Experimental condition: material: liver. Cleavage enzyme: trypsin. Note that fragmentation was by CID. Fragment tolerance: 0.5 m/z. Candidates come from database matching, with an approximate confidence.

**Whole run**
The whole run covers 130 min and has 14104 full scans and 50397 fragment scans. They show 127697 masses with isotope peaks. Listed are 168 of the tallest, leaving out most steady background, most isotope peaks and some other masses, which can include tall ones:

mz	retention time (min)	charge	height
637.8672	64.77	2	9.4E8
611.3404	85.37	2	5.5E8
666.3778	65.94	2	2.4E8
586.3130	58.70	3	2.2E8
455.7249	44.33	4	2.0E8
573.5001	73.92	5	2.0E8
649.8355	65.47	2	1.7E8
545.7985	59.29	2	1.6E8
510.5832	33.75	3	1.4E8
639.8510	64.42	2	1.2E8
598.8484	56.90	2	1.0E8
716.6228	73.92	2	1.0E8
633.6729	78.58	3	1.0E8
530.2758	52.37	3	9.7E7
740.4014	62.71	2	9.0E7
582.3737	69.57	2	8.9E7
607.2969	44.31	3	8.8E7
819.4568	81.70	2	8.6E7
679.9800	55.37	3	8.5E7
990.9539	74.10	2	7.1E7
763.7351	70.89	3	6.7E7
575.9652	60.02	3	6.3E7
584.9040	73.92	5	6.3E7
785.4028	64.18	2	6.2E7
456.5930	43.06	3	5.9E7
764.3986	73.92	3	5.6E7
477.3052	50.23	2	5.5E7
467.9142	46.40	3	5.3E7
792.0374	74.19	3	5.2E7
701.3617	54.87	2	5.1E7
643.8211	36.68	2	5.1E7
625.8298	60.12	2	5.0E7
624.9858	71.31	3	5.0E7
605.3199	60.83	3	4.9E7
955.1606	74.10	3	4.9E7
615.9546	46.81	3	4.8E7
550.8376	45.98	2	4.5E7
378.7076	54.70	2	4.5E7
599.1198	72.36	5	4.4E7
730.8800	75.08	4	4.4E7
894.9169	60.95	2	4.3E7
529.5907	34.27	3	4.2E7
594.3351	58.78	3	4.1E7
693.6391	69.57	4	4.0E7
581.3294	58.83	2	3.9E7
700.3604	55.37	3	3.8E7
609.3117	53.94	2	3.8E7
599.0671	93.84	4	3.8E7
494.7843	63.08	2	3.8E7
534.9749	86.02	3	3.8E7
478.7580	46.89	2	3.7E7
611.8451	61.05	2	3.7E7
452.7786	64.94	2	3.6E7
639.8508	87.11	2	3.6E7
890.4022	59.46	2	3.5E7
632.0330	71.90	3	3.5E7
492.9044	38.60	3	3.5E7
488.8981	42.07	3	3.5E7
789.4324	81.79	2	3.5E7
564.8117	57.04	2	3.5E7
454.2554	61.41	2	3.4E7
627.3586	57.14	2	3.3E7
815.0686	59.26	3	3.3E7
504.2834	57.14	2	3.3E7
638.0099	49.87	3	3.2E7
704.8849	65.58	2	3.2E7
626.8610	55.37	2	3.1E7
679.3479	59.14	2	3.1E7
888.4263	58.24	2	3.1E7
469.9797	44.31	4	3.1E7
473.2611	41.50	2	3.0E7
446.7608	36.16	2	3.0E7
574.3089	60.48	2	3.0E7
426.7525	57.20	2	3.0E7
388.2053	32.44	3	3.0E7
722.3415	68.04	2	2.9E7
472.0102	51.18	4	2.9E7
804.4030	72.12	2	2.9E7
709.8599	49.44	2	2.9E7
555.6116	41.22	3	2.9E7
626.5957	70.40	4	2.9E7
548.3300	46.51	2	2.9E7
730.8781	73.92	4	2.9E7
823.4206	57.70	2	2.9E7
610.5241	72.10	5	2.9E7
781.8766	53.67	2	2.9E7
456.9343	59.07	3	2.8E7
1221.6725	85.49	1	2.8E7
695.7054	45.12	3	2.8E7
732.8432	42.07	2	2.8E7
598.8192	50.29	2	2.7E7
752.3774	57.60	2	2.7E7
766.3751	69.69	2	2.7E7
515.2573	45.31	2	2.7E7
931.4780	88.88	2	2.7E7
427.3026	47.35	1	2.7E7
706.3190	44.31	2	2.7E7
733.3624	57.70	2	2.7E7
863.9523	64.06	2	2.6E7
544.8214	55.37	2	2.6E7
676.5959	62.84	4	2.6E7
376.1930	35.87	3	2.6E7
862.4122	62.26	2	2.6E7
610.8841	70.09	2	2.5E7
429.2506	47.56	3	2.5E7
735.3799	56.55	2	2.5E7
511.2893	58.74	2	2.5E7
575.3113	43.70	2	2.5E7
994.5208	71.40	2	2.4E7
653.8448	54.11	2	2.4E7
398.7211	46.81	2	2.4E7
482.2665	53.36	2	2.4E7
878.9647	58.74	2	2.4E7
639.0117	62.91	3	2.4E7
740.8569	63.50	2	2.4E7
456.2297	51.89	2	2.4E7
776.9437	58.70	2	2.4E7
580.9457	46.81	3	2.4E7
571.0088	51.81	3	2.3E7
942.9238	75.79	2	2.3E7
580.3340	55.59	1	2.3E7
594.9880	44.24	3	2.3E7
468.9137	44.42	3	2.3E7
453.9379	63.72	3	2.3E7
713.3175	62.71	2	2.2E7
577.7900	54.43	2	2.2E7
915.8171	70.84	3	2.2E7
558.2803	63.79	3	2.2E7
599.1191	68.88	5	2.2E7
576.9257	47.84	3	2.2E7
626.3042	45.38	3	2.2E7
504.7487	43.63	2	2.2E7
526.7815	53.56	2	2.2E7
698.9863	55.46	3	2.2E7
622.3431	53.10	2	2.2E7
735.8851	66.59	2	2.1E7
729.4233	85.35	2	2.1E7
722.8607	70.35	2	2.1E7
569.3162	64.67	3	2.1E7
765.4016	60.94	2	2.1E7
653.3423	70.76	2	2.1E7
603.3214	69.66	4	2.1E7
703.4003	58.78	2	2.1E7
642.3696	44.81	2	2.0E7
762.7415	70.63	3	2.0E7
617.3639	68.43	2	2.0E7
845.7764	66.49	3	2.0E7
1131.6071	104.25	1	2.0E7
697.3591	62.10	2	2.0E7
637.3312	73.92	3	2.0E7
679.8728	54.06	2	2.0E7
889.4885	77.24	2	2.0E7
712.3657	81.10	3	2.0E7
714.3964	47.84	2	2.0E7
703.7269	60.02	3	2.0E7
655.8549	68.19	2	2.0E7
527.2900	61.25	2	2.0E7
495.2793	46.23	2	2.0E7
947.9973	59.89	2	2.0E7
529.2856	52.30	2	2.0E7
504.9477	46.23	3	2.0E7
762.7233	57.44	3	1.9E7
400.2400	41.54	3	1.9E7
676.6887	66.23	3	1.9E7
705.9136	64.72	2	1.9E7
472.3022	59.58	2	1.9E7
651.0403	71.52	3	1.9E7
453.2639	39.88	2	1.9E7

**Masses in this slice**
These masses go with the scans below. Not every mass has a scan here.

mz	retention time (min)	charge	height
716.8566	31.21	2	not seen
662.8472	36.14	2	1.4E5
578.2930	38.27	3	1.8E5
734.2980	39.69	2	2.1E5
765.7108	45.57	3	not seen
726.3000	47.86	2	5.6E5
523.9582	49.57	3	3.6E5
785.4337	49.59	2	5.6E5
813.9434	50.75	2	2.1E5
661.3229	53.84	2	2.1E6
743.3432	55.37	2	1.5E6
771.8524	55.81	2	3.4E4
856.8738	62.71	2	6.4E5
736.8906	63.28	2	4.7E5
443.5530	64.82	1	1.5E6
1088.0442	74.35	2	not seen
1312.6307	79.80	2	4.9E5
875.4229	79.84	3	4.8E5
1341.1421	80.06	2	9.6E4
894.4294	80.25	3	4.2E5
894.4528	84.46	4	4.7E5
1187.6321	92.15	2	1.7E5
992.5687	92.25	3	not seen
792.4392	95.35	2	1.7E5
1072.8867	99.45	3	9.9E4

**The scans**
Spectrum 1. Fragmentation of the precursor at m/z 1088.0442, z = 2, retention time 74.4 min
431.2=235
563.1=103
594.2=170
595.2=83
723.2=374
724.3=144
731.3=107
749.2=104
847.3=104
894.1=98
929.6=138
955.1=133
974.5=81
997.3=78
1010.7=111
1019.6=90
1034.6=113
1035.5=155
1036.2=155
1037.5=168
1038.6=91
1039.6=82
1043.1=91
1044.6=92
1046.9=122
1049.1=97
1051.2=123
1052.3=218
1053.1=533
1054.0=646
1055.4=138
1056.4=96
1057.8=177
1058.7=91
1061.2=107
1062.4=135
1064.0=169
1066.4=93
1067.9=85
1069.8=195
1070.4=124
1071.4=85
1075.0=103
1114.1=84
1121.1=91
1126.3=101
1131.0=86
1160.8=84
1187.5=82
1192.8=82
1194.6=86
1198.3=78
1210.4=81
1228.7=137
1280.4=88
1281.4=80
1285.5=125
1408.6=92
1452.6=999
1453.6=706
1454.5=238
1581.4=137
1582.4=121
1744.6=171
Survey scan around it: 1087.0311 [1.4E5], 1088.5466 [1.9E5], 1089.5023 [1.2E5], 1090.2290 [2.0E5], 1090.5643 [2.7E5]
Sequence: (+57.02)-LFLYEPAGTETFSVESISK (tentative)
Peak identities: b_3 at 431.2, y_5 at 563.1, b_4 at 594.2, b_4 isotope at 595.2, b_5 at 723.2, b_5 isotope at 724.3, y_7 at 749.2, y_9 at 997.3, y_10 at 1126.3, y_11-NH3 at 1210.4, b_12-H2O at 1408.6, y_14 at 1452.6, y_14 isotope at 1453.6, y_16 at 1744.6

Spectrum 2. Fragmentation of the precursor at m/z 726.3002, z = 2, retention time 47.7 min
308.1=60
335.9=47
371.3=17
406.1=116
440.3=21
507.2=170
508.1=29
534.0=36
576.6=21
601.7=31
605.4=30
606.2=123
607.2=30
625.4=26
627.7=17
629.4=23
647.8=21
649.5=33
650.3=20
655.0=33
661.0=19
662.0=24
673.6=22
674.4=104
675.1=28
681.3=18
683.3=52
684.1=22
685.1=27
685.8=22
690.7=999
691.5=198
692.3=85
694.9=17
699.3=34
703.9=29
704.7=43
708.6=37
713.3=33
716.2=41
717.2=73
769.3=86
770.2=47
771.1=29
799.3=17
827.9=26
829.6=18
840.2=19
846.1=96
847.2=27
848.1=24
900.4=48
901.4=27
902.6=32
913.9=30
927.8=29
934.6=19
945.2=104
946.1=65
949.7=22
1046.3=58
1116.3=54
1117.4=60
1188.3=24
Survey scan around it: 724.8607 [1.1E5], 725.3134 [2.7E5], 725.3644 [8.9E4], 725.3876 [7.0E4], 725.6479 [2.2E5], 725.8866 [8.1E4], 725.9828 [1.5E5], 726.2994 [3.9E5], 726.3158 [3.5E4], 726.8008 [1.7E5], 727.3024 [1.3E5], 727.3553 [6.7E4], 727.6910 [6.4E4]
Sequence: (+57.02)-DYSEMYVTC(+57.02)AR (fair)
Peak identities: a_2 at 308.1, b_2 at 335.9, y_3 at 406.1, y_4 at 507.2, y_4 isotope at 508.1, b_4-H2O at 534.0, y_5 at 606.2, y_5 isotope at 607.2, b_5 at 683.3, y_6 at 769.3, y_6 isotope at 770.2, b_6 at 846.1, b_6 isotope at 847.2, y_7 at 900.4, y_7 isotope at 901.4, b_7 at 945.2, b_7 isotope at 946.1, b_8 at 1046.3, y_9 at 1116.3, b_9-H2O at 1188.3

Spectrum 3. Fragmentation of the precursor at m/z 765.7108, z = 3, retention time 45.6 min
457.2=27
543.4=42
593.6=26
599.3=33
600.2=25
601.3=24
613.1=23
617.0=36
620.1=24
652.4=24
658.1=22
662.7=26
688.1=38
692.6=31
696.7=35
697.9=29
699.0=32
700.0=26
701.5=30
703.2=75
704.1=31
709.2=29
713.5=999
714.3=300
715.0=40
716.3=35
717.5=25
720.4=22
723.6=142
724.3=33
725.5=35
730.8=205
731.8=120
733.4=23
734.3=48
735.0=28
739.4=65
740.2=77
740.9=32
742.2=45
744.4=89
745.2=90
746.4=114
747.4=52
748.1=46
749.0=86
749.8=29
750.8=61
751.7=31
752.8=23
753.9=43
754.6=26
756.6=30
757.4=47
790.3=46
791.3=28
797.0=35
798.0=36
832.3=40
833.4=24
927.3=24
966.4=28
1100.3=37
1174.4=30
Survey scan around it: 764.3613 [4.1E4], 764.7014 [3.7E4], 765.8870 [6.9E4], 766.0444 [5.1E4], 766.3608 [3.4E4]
Sequence: not identified

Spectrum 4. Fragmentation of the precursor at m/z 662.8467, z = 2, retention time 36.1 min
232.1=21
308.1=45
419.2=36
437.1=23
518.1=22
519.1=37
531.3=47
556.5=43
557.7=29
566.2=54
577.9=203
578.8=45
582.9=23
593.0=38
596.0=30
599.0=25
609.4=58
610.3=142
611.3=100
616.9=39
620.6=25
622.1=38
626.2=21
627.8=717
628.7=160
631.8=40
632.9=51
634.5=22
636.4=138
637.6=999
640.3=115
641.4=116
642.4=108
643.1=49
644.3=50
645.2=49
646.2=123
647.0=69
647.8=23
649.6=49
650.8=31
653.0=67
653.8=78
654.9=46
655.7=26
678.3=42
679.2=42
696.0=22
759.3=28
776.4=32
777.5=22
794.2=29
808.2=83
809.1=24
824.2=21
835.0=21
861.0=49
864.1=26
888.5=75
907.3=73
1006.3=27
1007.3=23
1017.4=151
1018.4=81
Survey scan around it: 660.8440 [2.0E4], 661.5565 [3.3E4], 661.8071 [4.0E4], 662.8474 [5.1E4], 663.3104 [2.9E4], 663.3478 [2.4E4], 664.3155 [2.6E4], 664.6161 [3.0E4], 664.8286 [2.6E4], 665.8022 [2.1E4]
Sequence: (+57.02)-IHEELDTVVGR (good)
Peak identities: y_2 at 232.1, b_2 at 308.1, b_3-H2O at 419.2, b_3 at 437.1, y_5 at 531.3, b_4 at 566.2, y_10++ at 577.9, y_6 at 646.2, y_6 isotope at 647.0, b_5 at 679.2, y_7 at 759.3, b_6 at 794.2, y_8 at 888.5, y_9 at 1017.4, y_9 isotope at 1018.4

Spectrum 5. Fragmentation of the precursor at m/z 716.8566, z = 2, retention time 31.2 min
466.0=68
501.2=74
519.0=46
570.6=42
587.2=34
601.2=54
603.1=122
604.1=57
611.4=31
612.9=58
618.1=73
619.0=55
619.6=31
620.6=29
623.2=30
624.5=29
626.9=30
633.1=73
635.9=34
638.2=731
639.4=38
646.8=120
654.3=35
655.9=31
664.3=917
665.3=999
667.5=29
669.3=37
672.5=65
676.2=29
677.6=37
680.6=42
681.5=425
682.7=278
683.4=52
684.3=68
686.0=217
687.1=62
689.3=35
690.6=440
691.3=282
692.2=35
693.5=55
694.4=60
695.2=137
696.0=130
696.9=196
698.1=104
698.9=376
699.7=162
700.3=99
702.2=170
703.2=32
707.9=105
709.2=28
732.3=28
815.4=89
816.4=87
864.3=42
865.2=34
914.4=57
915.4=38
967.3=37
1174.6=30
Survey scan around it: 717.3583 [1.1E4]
Sequence: (+57.02)-TTTSAVIVHC(+57.02)MR (good)
Peak identities: y_3 at 466.0, b_5-H2O at 501.2, y_10++ at 587.2, y_4 at 603.1, y_4 isotope at 604.1, y_11++ at 638.2, y_5-H2O at 684.3, y_5 at 702.2, y_5 isotope at 703.2, prec-H2O++ at 707.9, y_6 at 815.4, y_7 at 914.4, y_7 isotope at 915.4

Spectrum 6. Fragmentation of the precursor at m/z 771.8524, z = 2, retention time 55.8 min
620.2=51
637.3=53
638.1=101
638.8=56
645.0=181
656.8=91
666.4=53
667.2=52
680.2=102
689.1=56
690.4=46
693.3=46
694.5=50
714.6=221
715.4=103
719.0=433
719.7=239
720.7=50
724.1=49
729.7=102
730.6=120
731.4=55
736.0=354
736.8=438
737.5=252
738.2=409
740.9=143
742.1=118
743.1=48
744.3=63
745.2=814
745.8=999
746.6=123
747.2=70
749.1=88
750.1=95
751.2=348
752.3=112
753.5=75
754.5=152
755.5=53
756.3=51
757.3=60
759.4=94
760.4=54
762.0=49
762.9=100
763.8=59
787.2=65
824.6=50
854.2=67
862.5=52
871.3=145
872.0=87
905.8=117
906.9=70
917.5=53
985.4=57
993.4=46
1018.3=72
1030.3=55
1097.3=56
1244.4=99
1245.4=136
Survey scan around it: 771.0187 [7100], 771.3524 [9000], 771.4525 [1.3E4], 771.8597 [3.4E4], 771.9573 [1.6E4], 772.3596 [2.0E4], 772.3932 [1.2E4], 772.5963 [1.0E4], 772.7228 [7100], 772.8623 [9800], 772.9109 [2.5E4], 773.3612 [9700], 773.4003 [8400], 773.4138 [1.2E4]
Sequence: no confident match

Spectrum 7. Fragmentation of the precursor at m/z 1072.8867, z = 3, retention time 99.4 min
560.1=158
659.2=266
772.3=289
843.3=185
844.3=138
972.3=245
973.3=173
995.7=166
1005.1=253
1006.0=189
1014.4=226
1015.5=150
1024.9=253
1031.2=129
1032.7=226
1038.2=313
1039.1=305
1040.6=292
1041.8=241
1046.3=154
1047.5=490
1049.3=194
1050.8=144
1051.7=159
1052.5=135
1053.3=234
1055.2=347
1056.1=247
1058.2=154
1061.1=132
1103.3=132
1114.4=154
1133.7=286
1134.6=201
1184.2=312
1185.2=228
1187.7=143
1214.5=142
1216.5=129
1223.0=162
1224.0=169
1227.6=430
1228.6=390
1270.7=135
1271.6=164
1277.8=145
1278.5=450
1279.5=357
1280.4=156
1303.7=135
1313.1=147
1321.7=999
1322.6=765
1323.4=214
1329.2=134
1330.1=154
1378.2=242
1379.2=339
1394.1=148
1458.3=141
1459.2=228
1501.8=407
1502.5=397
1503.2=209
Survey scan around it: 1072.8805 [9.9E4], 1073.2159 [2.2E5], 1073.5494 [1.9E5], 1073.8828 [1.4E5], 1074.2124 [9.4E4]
Sequence: TLSC(+57.02)LSTSTDAASVVHSTDLVVEAIVE(+57.02)NLK (fair); or TLSC(+57.02)LSTSTDAASVVHSTDLVVEAIVENLK(+57.02) (speculative)
Peak identities for the first candidate: y_4 at 560.1, y_5 at 659.2, y_6 at 772.3, y_7 at 843.3, y_8 at 972.3, y_8 isotope at 973.3, y_18++ at 1005.1, y_19++ at 1040.6, y_21++ at 1133.7, y_22++ at 1184.2, b_23++ at 1187.7, b_24++ at 1223.0, y_23++ at 1227.6, b_25-H2O++ at 1270.7, y_24++ at 1278.5, y_25++ at 1321.7, b_26++ at 1329.2, y_26++ at 1378.2, y_27++ at 1458.3, y_28++ at 1501.8

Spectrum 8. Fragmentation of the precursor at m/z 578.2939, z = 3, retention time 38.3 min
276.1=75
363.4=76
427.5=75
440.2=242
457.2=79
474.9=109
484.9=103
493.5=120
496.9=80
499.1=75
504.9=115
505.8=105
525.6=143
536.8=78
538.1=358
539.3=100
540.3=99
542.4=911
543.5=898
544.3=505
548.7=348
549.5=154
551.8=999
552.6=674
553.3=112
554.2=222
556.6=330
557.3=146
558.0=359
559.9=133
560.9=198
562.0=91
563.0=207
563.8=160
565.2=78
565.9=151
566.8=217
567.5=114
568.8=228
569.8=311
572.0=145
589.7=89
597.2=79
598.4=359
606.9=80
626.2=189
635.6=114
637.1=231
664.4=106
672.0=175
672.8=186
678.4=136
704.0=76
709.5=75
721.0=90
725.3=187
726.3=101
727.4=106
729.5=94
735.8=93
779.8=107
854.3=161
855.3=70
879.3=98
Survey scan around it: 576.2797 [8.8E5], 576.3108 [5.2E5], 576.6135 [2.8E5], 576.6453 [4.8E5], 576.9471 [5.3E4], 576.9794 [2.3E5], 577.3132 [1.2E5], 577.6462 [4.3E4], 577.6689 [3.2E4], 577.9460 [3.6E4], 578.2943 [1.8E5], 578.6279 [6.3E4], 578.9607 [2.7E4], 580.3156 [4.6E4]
Sequence: (+57.02)-IRADIVENQVM(+15.99)DTR (tentative); or IRAD(+57.02)IVENQVM(+15.99)DTR (speculative)
Peak identities for the first candidate: y_2 at 276.1, b_7++ at 427.5, y_7++ at 440.2, b_8++ at 484.9, y_8++ at 504.9, y_4 at 538.1, y_4 isotope at 539.3, b_9++ at 548.7, y_9++ at 554.2, b_10++ at 598.4, b_5 at 626.2, y_5 at 637.1, b_11++ at 672.0, y_12++ at 704.0, b_6 at 725.3, b_6 isotope at 726.3, b_12++ at 729.5, b_13++ at 779.8, y_7 at 879.3

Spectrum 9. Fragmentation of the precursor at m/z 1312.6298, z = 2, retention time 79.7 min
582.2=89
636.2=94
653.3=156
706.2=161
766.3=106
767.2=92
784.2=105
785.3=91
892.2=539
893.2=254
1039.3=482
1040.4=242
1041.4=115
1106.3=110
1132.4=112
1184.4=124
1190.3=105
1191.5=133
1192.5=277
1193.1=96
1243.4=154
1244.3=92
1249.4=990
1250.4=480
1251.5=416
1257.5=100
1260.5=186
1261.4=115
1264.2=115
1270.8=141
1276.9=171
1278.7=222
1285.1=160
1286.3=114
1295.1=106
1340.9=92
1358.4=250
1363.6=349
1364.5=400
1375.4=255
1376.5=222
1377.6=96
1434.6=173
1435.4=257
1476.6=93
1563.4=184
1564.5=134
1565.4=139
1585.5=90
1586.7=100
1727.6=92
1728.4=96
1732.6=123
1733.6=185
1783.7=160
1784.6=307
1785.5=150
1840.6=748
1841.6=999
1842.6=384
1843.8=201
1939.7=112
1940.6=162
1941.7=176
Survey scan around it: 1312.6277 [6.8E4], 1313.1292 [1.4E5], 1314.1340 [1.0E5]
Sequence: LQGDALSVGGYEANPIFWEEVSDK (firm)
Peak identities: y_6 at 706.2, b_8-H2O at 766.3, b_8 at 784.2, y_7 at 892.2, y_7 isotope at 893.2, y_8 at 1039.3, y_8 isotope at 1040.4, b_12 at 1190.3, b_13-H2O at 1243.4, b_13-H2O isotope at 1244.3, y_10 at 1249.4, y_10 isotope at 1250.4, b_14-NH3 at 1358.4, y_11 at 1363.6, b_14 at 1375.4, b_14 isotope at 1376.5, y_12 at 1434.6, y_13 at 1563.4, y_13 isotope at 1564.5, b_16 at 1585.5, b_16 isotope at 1586.7, b_17 at 1732.6, y_15 at 1783.7, y_16 at 1840.6, y_16 isotope at 1841.6, y_17 at 1939.7, y_17 isotope at 1940.6

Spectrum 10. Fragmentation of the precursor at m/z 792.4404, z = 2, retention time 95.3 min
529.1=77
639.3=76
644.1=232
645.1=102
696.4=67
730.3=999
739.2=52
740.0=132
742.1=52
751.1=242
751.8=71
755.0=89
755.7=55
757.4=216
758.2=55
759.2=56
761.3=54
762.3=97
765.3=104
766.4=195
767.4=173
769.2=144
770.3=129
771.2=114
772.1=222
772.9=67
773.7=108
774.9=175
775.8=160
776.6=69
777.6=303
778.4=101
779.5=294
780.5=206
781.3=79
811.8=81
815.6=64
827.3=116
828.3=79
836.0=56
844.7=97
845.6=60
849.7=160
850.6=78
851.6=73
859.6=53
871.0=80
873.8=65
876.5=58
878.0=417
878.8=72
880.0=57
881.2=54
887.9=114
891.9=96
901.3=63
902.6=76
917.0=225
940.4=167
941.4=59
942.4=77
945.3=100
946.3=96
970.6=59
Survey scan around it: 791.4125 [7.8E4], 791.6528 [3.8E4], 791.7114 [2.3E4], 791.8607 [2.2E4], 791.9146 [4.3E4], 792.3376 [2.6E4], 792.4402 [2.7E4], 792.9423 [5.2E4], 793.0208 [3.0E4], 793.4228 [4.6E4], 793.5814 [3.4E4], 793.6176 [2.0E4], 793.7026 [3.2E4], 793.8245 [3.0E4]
Sequence: no reliable match

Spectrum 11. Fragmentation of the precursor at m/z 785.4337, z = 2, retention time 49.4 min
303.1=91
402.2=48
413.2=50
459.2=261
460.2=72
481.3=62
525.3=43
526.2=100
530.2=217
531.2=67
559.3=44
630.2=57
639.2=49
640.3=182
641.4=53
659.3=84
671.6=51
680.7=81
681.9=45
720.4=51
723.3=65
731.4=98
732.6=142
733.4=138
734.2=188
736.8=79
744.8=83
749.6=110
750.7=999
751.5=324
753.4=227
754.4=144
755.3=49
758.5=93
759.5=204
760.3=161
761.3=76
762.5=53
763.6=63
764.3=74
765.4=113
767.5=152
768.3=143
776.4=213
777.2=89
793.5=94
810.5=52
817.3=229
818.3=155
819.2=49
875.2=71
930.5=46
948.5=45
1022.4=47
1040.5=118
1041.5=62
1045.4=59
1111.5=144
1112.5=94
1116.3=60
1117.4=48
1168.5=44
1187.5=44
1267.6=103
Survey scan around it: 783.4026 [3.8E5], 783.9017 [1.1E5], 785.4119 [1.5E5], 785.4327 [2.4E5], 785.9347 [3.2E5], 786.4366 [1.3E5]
Sequence: VVLAAADLGTEAGVQR (firm)
Peak identities: y_2 at 303.1, y_3 at 402.2, y_4 at 459.2, y_4 isotope at 460.2, b_6 at 525.3, y_5 at 530.2, y_5 isotope at 531.2, b_7 at 640.3, b_7 isotope at 641.4, y_6 at 659.3, b_8 at 753.4, b_8 isotope at 754.4, y_7 at 760.3, y_7 isotope at 761.3, prec-H2O++ at 776.4, b_9 at 810.5, y_8 at 817.3, y_8 isotope at 818.3, y_9 at 930.5, b_11-H2O at 1022.4, b_11 at 1040.5, b_11 isotope at 1041.5, y_10 at 1045.4, b_12 at 1111.5, b_12 isotope at 1112.5, b_13 at 1168.5, y_12 at 1187.5, b_14 at 1267.6

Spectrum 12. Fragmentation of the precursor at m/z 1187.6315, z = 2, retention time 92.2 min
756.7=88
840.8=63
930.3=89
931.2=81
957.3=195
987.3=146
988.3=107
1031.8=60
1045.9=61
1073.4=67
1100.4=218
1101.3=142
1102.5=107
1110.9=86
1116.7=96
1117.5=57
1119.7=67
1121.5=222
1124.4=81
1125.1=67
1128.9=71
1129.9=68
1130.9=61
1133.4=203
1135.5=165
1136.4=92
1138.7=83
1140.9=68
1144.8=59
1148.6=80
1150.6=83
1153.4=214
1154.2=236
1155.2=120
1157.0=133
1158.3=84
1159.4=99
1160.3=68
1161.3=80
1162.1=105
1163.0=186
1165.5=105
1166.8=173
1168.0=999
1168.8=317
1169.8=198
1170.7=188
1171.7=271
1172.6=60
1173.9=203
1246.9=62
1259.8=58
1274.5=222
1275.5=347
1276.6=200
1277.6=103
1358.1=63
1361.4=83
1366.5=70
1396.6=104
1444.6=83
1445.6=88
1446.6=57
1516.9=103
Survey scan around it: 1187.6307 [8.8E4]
Sequence: (+57.02)-LIDMLSEAGLPVIEATSFVSPK (tentative)
Peak identities: b_8 at 930.3, b_9 at 987.3, b_9 isotope at 988.3, y_20++ at 1045.9, b_10 at 1100.4, b_10 isotope at 1101.3, y_12 at 1274.5, y_14 at 1444.6, y_14 isotope at 1445.6

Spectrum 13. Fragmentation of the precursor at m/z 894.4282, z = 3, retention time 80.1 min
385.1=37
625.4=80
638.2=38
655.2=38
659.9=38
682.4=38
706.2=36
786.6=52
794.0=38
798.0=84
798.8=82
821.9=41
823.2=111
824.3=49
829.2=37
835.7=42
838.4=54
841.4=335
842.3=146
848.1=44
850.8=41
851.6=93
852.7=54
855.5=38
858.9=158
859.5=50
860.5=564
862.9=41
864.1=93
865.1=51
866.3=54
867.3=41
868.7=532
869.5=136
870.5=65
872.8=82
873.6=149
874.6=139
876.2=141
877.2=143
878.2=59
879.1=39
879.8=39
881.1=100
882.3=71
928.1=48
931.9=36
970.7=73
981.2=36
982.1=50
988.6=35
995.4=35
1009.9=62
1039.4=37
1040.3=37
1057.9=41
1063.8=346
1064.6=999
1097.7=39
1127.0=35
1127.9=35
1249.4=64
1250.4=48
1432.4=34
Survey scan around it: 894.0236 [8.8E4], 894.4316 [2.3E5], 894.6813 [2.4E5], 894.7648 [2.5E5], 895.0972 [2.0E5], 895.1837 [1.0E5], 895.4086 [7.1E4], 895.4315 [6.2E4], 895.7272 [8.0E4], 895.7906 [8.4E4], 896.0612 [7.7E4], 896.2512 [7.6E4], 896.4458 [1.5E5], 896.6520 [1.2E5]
Sequence: (+57.02)-LQGDALSVGGYEANPIFWEEVSDK (tentative)
Peak identities: y_10++ at 625.4, b_6 at 655.2, b_13++ at 659.9, y_11++ at 682.4, y_6 at 706.2, b_16++ at 821.9, b_8 at 841.4, b_8 isotope at 842.3, y_14++ at 864.1, y_17++ at 970.7, b_18++ at 988.6, y_8 at 1039.4

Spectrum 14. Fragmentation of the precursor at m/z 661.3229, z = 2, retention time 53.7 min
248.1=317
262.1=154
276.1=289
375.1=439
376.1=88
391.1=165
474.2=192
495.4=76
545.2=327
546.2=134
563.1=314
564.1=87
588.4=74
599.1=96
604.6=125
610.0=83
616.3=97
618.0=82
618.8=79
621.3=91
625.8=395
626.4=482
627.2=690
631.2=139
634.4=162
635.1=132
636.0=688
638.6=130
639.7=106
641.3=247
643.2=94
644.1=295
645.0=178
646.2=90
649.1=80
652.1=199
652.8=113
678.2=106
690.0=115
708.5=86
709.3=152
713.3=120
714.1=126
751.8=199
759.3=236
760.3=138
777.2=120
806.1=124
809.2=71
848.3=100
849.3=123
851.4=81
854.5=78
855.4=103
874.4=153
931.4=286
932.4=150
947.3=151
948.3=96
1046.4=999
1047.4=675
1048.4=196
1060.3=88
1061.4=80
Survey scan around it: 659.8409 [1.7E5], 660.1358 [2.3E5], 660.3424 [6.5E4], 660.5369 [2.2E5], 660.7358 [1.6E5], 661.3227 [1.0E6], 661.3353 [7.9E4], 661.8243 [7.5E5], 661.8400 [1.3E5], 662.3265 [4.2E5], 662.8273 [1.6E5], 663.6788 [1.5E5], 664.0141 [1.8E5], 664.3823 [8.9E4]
Sequence: (+57.02)-FADGDVDAVLSR (fair)
Peak identities: a_2 at 248.1, y_2 at 262.1, b_2 at 276.1, y_3 at 375.1, y_3 isotope at 376.1, b_3 at 391.1, y_4 at 474.2, y_5 at 545.2, y_5 isotope at 546.2, b_5 at 563.1, b_5 isotope at 564.1, b_6-H2O at 644.1, prec-H2O++ at 652.1, y_7 or b_7-H2O at 759.3, b_7 at 777.2, b_8 at 848.3, y_8 at 874.4, y_9 at 931.4, y_9 isotope at 932.4, b_9 at 947.3, b_9 isotope at 948.3, y_10 at 1046.4, y_10 isotope at 1047.4, b_10 at 1060.3

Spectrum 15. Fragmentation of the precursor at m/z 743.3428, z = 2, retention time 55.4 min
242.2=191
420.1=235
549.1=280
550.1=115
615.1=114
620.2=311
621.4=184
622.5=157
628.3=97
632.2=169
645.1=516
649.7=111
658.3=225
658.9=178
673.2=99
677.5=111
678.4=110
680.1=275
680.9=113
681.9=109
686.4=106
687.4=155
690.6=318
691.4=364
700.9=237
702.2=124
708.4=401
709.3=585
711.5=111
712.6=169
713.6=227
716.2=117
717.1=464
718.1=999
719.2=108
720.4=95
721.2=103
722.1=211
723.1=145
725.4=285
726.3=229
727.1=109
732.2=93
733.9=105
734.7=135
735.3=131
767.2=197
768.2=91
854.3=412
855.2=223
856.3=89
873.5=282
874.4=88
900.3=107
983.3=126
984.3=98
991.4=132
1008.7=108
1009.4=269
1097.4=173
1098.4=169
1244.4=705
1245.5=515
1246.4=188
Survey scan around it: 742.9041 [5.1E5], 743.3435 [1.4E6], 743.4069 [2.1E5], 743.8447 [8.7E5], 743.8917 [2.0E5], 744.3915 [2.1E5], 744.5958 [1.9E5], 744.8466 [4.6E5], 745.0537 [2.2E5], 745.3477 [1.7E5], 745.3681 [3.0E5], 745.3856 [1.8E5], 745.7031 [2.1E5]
Sequence: IQFNESFAEMNR (firm)
Peak identities: b_2 at 242.2, y_3 at 420.1, y_4 at 549.1, y_4 isotope at 550.1, b_5-NH3 at 615.1, y_5 at 620.2, b_5 at 632.2, b_6-NH3 at 702.2, y_6 at 767.2, y_6 isotope at 768.2, y_7 at 854.3, y_7 isotope at 855.2, y_8 at 983.3, y_8 isotope at 984.3, y_9 at 1097.4, y_10 at 1244.4, y_10 isotope at 1245.5

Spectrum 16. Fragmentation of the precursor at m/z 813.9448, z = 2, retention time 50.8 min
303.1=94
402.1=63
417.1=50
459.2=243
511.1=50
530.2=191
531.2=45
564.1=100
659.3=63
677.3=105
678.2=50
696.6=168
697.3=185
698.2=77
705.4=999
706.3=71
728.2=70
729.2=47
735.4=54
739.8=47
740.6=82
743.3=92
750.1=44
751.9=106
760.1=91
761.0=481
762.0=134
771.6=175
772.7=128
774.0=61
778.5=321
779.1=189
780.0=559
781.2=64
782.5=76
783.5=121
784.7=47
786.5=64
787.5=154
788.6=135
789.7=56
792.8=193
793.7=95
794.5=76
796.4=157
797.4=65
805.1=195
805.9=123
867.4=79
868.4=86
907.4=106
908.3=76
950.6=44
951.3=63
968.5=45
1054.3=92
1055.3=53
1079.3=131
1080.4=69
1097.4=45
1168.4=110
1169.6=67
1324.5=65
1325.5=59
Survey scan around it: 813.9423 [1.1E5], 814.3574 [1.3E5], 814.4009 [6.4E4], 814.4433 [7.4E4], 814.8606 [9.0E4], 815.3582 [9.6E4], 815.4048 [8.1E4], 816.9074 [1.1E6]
Compared with scan 11, this peptide measures about 57.02 Da heavier. Recurring here: scan 11's y_2, y_3, y_4, y_5, y_6 and y_7. Shifted by that mass: scan 11's b_7 to 697.3, b_9 to 867.4, b_11 to 1097.4, b_12 to 1168.4, b_14 to 1324.5.
Sequence: (+57.02)-VVLAAADLGTEAGVQR (fair)
Peak identities: y_2 at 303.1, y_3 at 402.1, y_4 at 459.2, b_5 at 511.1, y_5 at 530.2, y_5 isotope at 531.2, b_6-H2O at 564.1, y_6 at 659.3, y_14-H2O++ at 677.3, b_7 at 697.3, b_7 isotope at 698.2, y_7-NH3 at 743.3, y_7 at 760.1, a_8 at 782.5, prec-H2O++ at 805.1, b_9 at 867.4, b_10-H2O at 950.6, b_10 at 968.5, b_11 at 1097.4, b_12 at 1168.4, b_14 at 1324.5, b_14 isotope at 1325.5

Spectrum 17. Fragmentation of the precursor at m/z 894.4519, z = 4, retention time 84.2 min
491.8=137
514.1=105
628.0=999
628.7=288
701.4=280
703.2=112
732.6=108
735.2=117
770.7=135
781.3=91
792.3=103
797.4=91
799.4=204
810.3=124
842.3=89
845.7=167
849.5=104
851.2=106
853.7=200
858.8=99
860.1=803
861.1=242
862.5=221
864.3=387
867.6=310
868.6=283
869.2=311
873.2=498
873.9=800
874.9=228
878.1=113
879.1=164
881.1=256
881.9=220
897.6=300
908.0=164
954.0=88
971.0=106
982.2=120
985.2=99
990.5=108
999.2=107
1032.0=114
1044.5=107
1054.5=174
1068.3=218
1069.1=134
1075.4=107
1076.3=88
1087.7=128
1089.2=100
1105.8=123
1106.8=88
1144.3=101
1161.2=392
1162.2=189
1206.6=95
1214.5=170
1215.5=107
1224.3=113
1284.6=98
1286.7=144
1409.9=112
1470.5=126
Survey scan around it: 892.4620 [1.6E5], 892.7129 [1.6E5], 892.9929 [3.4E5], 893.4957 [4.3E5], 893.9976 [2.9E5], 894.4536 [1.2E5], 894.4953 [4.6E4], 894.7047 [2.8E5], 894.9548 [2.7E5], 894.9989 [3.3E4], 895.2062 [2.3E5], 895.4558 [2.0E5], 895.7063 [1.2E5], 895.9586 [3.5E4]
Sequence: ARREEDGIVLDFPVYPTFPQDFHEVEDLIK (good)
Peak identities: y_8++ at 491.8, b_9++ at 514.1, b_11++ at 628.0, b_12++ at 701.4, b_7-NH3 at 797.4, b_14++ at 799.4, b_15++ at 881.1, y_15++ at 908.0, b_24+++ at 954.0, y_18++ at 1087.7, y_19++ at 1161.2, y_24++ at 1409.9

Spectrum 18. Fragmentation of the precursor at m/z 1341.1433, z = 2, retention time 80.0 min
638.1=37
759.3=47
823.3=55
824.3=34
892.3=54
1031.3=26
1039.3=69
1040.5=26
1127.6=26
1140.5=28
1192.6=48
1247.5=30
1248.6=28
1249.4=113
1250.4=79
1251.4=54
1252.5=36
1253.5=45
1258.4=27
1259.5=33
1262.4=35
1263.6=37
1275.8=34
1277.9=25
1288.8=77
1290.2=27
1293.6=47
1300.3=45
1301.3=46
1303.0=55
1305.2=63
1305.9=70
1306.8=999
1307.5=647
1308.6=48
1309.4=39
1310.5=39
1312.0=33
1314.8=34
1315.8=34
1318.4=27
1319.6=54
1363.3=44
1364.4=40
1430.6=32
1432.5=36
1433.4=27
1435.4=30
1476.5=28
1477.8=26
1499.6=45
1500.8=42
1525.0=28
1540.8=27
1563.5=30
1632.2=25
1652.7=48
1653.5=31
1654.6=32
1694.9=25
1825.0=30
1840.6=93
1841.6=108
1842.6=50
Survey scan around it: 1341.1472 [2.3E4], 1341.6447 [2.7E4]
Sequence: (+57.02)-LQGDALSVGGYEANPIFWEEVSDK (speculative)
Peak identities: b_6-NH3 at 638.1, b_8-H2O at 823.3, y_8 at 1039.3, y_8 isotope at 1040.5, b_12 at 1247.5, b_12 isotope at 1248.6, y_10 at 1249.4, y_10 isotope at 1250.4, b_13 at 1318.4, y_11 at 1363.3, y_11 isotope at 1364.4, b_14 at 1432.5, b_14 isotope at 1433.4, y_13 at 1563.5, y_16 at 1840.6, y_16 isotope at 1841.6

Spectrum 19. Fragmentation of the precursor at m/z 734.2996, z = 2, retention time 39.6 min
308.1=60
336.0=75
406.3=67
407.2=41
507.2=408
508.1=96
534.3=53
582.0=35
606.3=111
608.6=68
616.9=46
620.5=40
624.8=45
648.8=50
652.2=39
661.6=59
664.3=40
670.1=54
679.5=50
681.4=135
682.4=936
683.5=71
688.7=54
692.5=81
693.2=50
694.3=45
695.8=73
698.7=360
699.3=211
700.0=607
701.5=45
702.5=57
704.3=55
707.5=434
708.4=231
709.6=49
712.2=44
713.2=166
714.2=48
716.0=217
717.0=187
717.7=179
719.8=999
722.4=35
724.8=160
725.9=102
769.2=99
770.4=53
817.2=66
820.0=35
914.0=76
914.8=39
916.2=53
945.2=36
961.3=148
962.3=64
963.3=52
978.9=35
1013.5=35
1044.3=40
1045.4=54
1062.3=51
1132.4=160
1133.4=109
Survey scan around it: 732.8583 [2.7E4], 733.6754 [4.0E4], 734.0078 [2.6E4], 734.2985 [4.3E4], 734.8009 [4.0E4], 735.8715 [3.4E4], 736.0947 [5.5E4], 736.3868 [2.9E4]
Sequence: (+57.02)-DYSEM(+15.99)YVTC(+57.02)AR (tentative); or D(+57.02)YSEM(+15.99)YVTC(+57.02)AR (speculative)
Peak identities for the first candidate: a_2 at 308.1, b_2 at 336.0, y_4 at 507.2, y_4 isotope at 508.1, y_5 at 606.3, b_5 at 699.3, y_6 at 769.2, b_7 at 961.3, b_7 isotope at 962.3, b_8-H2O at 1044.3, y_8 at 1045.4, b_8 at 1062.3, y_9 at 1132.4, y_9 isotope at 1133.4

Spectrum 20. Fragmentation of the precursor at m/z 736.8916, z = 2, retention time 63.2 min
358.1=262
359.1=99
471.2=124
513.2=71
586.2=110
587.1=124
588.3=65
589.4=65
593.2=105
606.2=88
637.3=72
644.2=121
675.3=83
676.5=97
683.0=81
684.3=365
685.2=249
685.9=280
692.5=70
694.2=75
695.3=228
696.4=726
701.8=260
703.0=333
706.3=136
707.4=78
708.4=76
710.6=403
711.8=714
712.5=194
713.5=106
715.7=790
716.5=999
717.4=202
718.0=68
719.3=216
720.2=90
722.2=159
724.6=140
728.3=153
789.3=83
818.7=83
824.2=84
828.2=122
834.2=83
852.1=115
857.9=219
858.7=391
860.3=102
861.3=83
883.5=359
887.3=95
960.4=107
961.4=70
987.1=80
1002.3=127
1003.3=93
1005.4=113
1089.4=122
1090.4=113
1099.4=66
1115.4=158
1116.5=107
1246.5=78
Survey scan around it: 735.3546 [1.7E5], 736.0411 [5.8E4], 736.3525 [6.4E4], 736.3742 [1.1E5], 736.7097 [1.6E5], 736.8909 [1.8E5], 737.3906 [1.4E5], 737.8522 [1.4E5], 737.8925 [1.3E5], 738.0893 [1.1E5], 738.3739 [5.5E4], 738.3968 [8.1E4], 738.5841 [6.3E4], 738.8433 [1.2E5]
Sequence: (+57.02)-LGGVEFNIDLPNK (speculative)
Peak identities: y_3 at 358.1, y_4 at 471.2, b_5 at 513.2, y_5 at 586.2, b_8 at 887.3, y_8 at 960.4, y_8 isotope at 961.4, b_9 at 1002.3, b_9 isotope at 1003.3, y_9 at 1089.4, b_10 at 1115.4, b_10 isotope at 1116.5

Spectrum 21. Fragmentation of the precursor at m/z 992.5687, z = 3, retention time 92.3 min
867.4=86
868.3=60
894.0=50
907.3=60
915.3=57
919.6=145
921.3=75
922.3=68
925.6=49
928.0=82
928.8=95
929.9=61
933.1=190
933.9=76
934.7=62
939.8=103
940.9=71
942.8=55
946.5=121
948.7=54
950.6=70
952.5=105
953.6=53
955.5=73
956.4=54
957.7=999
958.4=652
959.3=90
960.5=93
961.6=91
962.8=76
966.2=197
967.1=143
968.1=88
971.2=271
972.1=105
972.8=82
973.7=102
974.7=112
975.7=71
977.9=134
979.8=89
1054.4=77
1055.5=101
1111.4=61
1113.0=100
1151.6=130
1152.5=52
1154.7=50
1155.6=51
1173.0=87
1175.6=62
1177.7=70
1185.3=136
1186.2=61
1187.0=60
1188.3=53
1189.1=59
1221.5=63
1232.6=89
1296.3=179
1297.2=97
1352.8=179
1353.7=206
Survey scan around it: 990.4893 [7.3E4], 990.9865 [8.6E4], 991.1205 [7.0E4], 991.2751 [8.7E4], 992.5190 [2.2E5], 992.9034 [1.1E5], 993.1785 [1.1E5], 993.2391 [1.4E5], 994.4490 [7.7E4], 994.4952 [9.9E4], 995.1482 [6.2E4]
Sequence: LKPEIKDVTEQLNLVTTWLQLQIPR (good)
Peak identities: y_7 at 867.4, y_7 isotope at 868.3, b_18++ at 1055.5, y_9 at 1154.7, b_22++ at 1296.3, b_23++ at 1352.8

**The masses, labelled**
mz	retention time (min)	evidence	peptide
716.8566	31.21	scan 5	(+57.02)-TTTSAVIVHC(+57.02)MR
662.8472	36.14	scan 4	(+57.02)-IHEELDTVVGR
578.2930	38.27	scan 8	(+57.02)-IRADIVENQVM(+15.99)DTR (only a guess)
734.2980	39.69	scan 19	(+57.02)-DYSEM(+15.99)YVTC(+57.02)AR (uncertain)
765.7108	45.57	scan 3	unassigned
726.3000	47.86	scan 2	(+57.02)-DYSEMYVTC(+57.02)AR (uncertain)
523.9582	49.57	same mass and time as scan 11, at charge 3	VVLAAADLGTEAGVQR
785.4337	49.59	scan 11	VVLAAADLGTEAGVQR
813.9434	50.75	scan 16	(+57.02)-VVLAAADLGTEAGVQR (uncertain)
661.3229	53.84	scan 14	(+57.02)-FADGDVDAVLSR (uncertain)
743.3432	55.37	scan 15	IQFNESFAEMNR
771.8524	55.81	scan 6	unassigned
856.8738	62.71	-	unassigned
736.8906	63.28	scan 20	(+57.02)-LGGVEFNIDLPNK (only a guess)
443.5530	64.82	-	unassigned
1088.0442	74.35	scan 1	(+57.02)-LFLYEPAGTETFSVESISK (only a guess)
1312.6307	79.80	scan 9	LQGDALSVGGYEANPIFWEEVSDK
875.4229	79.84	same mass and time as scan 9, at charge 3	LQGDALSVGGYEANPIFWEEVSDK
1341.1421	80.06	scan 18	(+57.02)-LQGDALSVGGYEANPIFWEEVSDK (only a guess)
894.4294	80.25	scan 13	(+57.02)-LQGDALSVGGYEANPIFWEEVSDK (only a guess)
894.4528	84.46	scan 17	ARREEDGIVLDFPVYPTFPQDFHEVEDLIK
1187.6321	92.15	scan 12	(+57.02)-LIDMLSEAGLPVIEATSFVSPK (only a guess)
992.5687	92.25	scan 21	LKPEIKDVTEQLNLVTTWLQLQIPR
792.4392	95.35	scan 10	unassigned
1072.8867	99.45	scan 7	TLSC(+57.02)LSTSTDAASVVHSTDLVVEAIVE(+57.02)NLK (uncertain)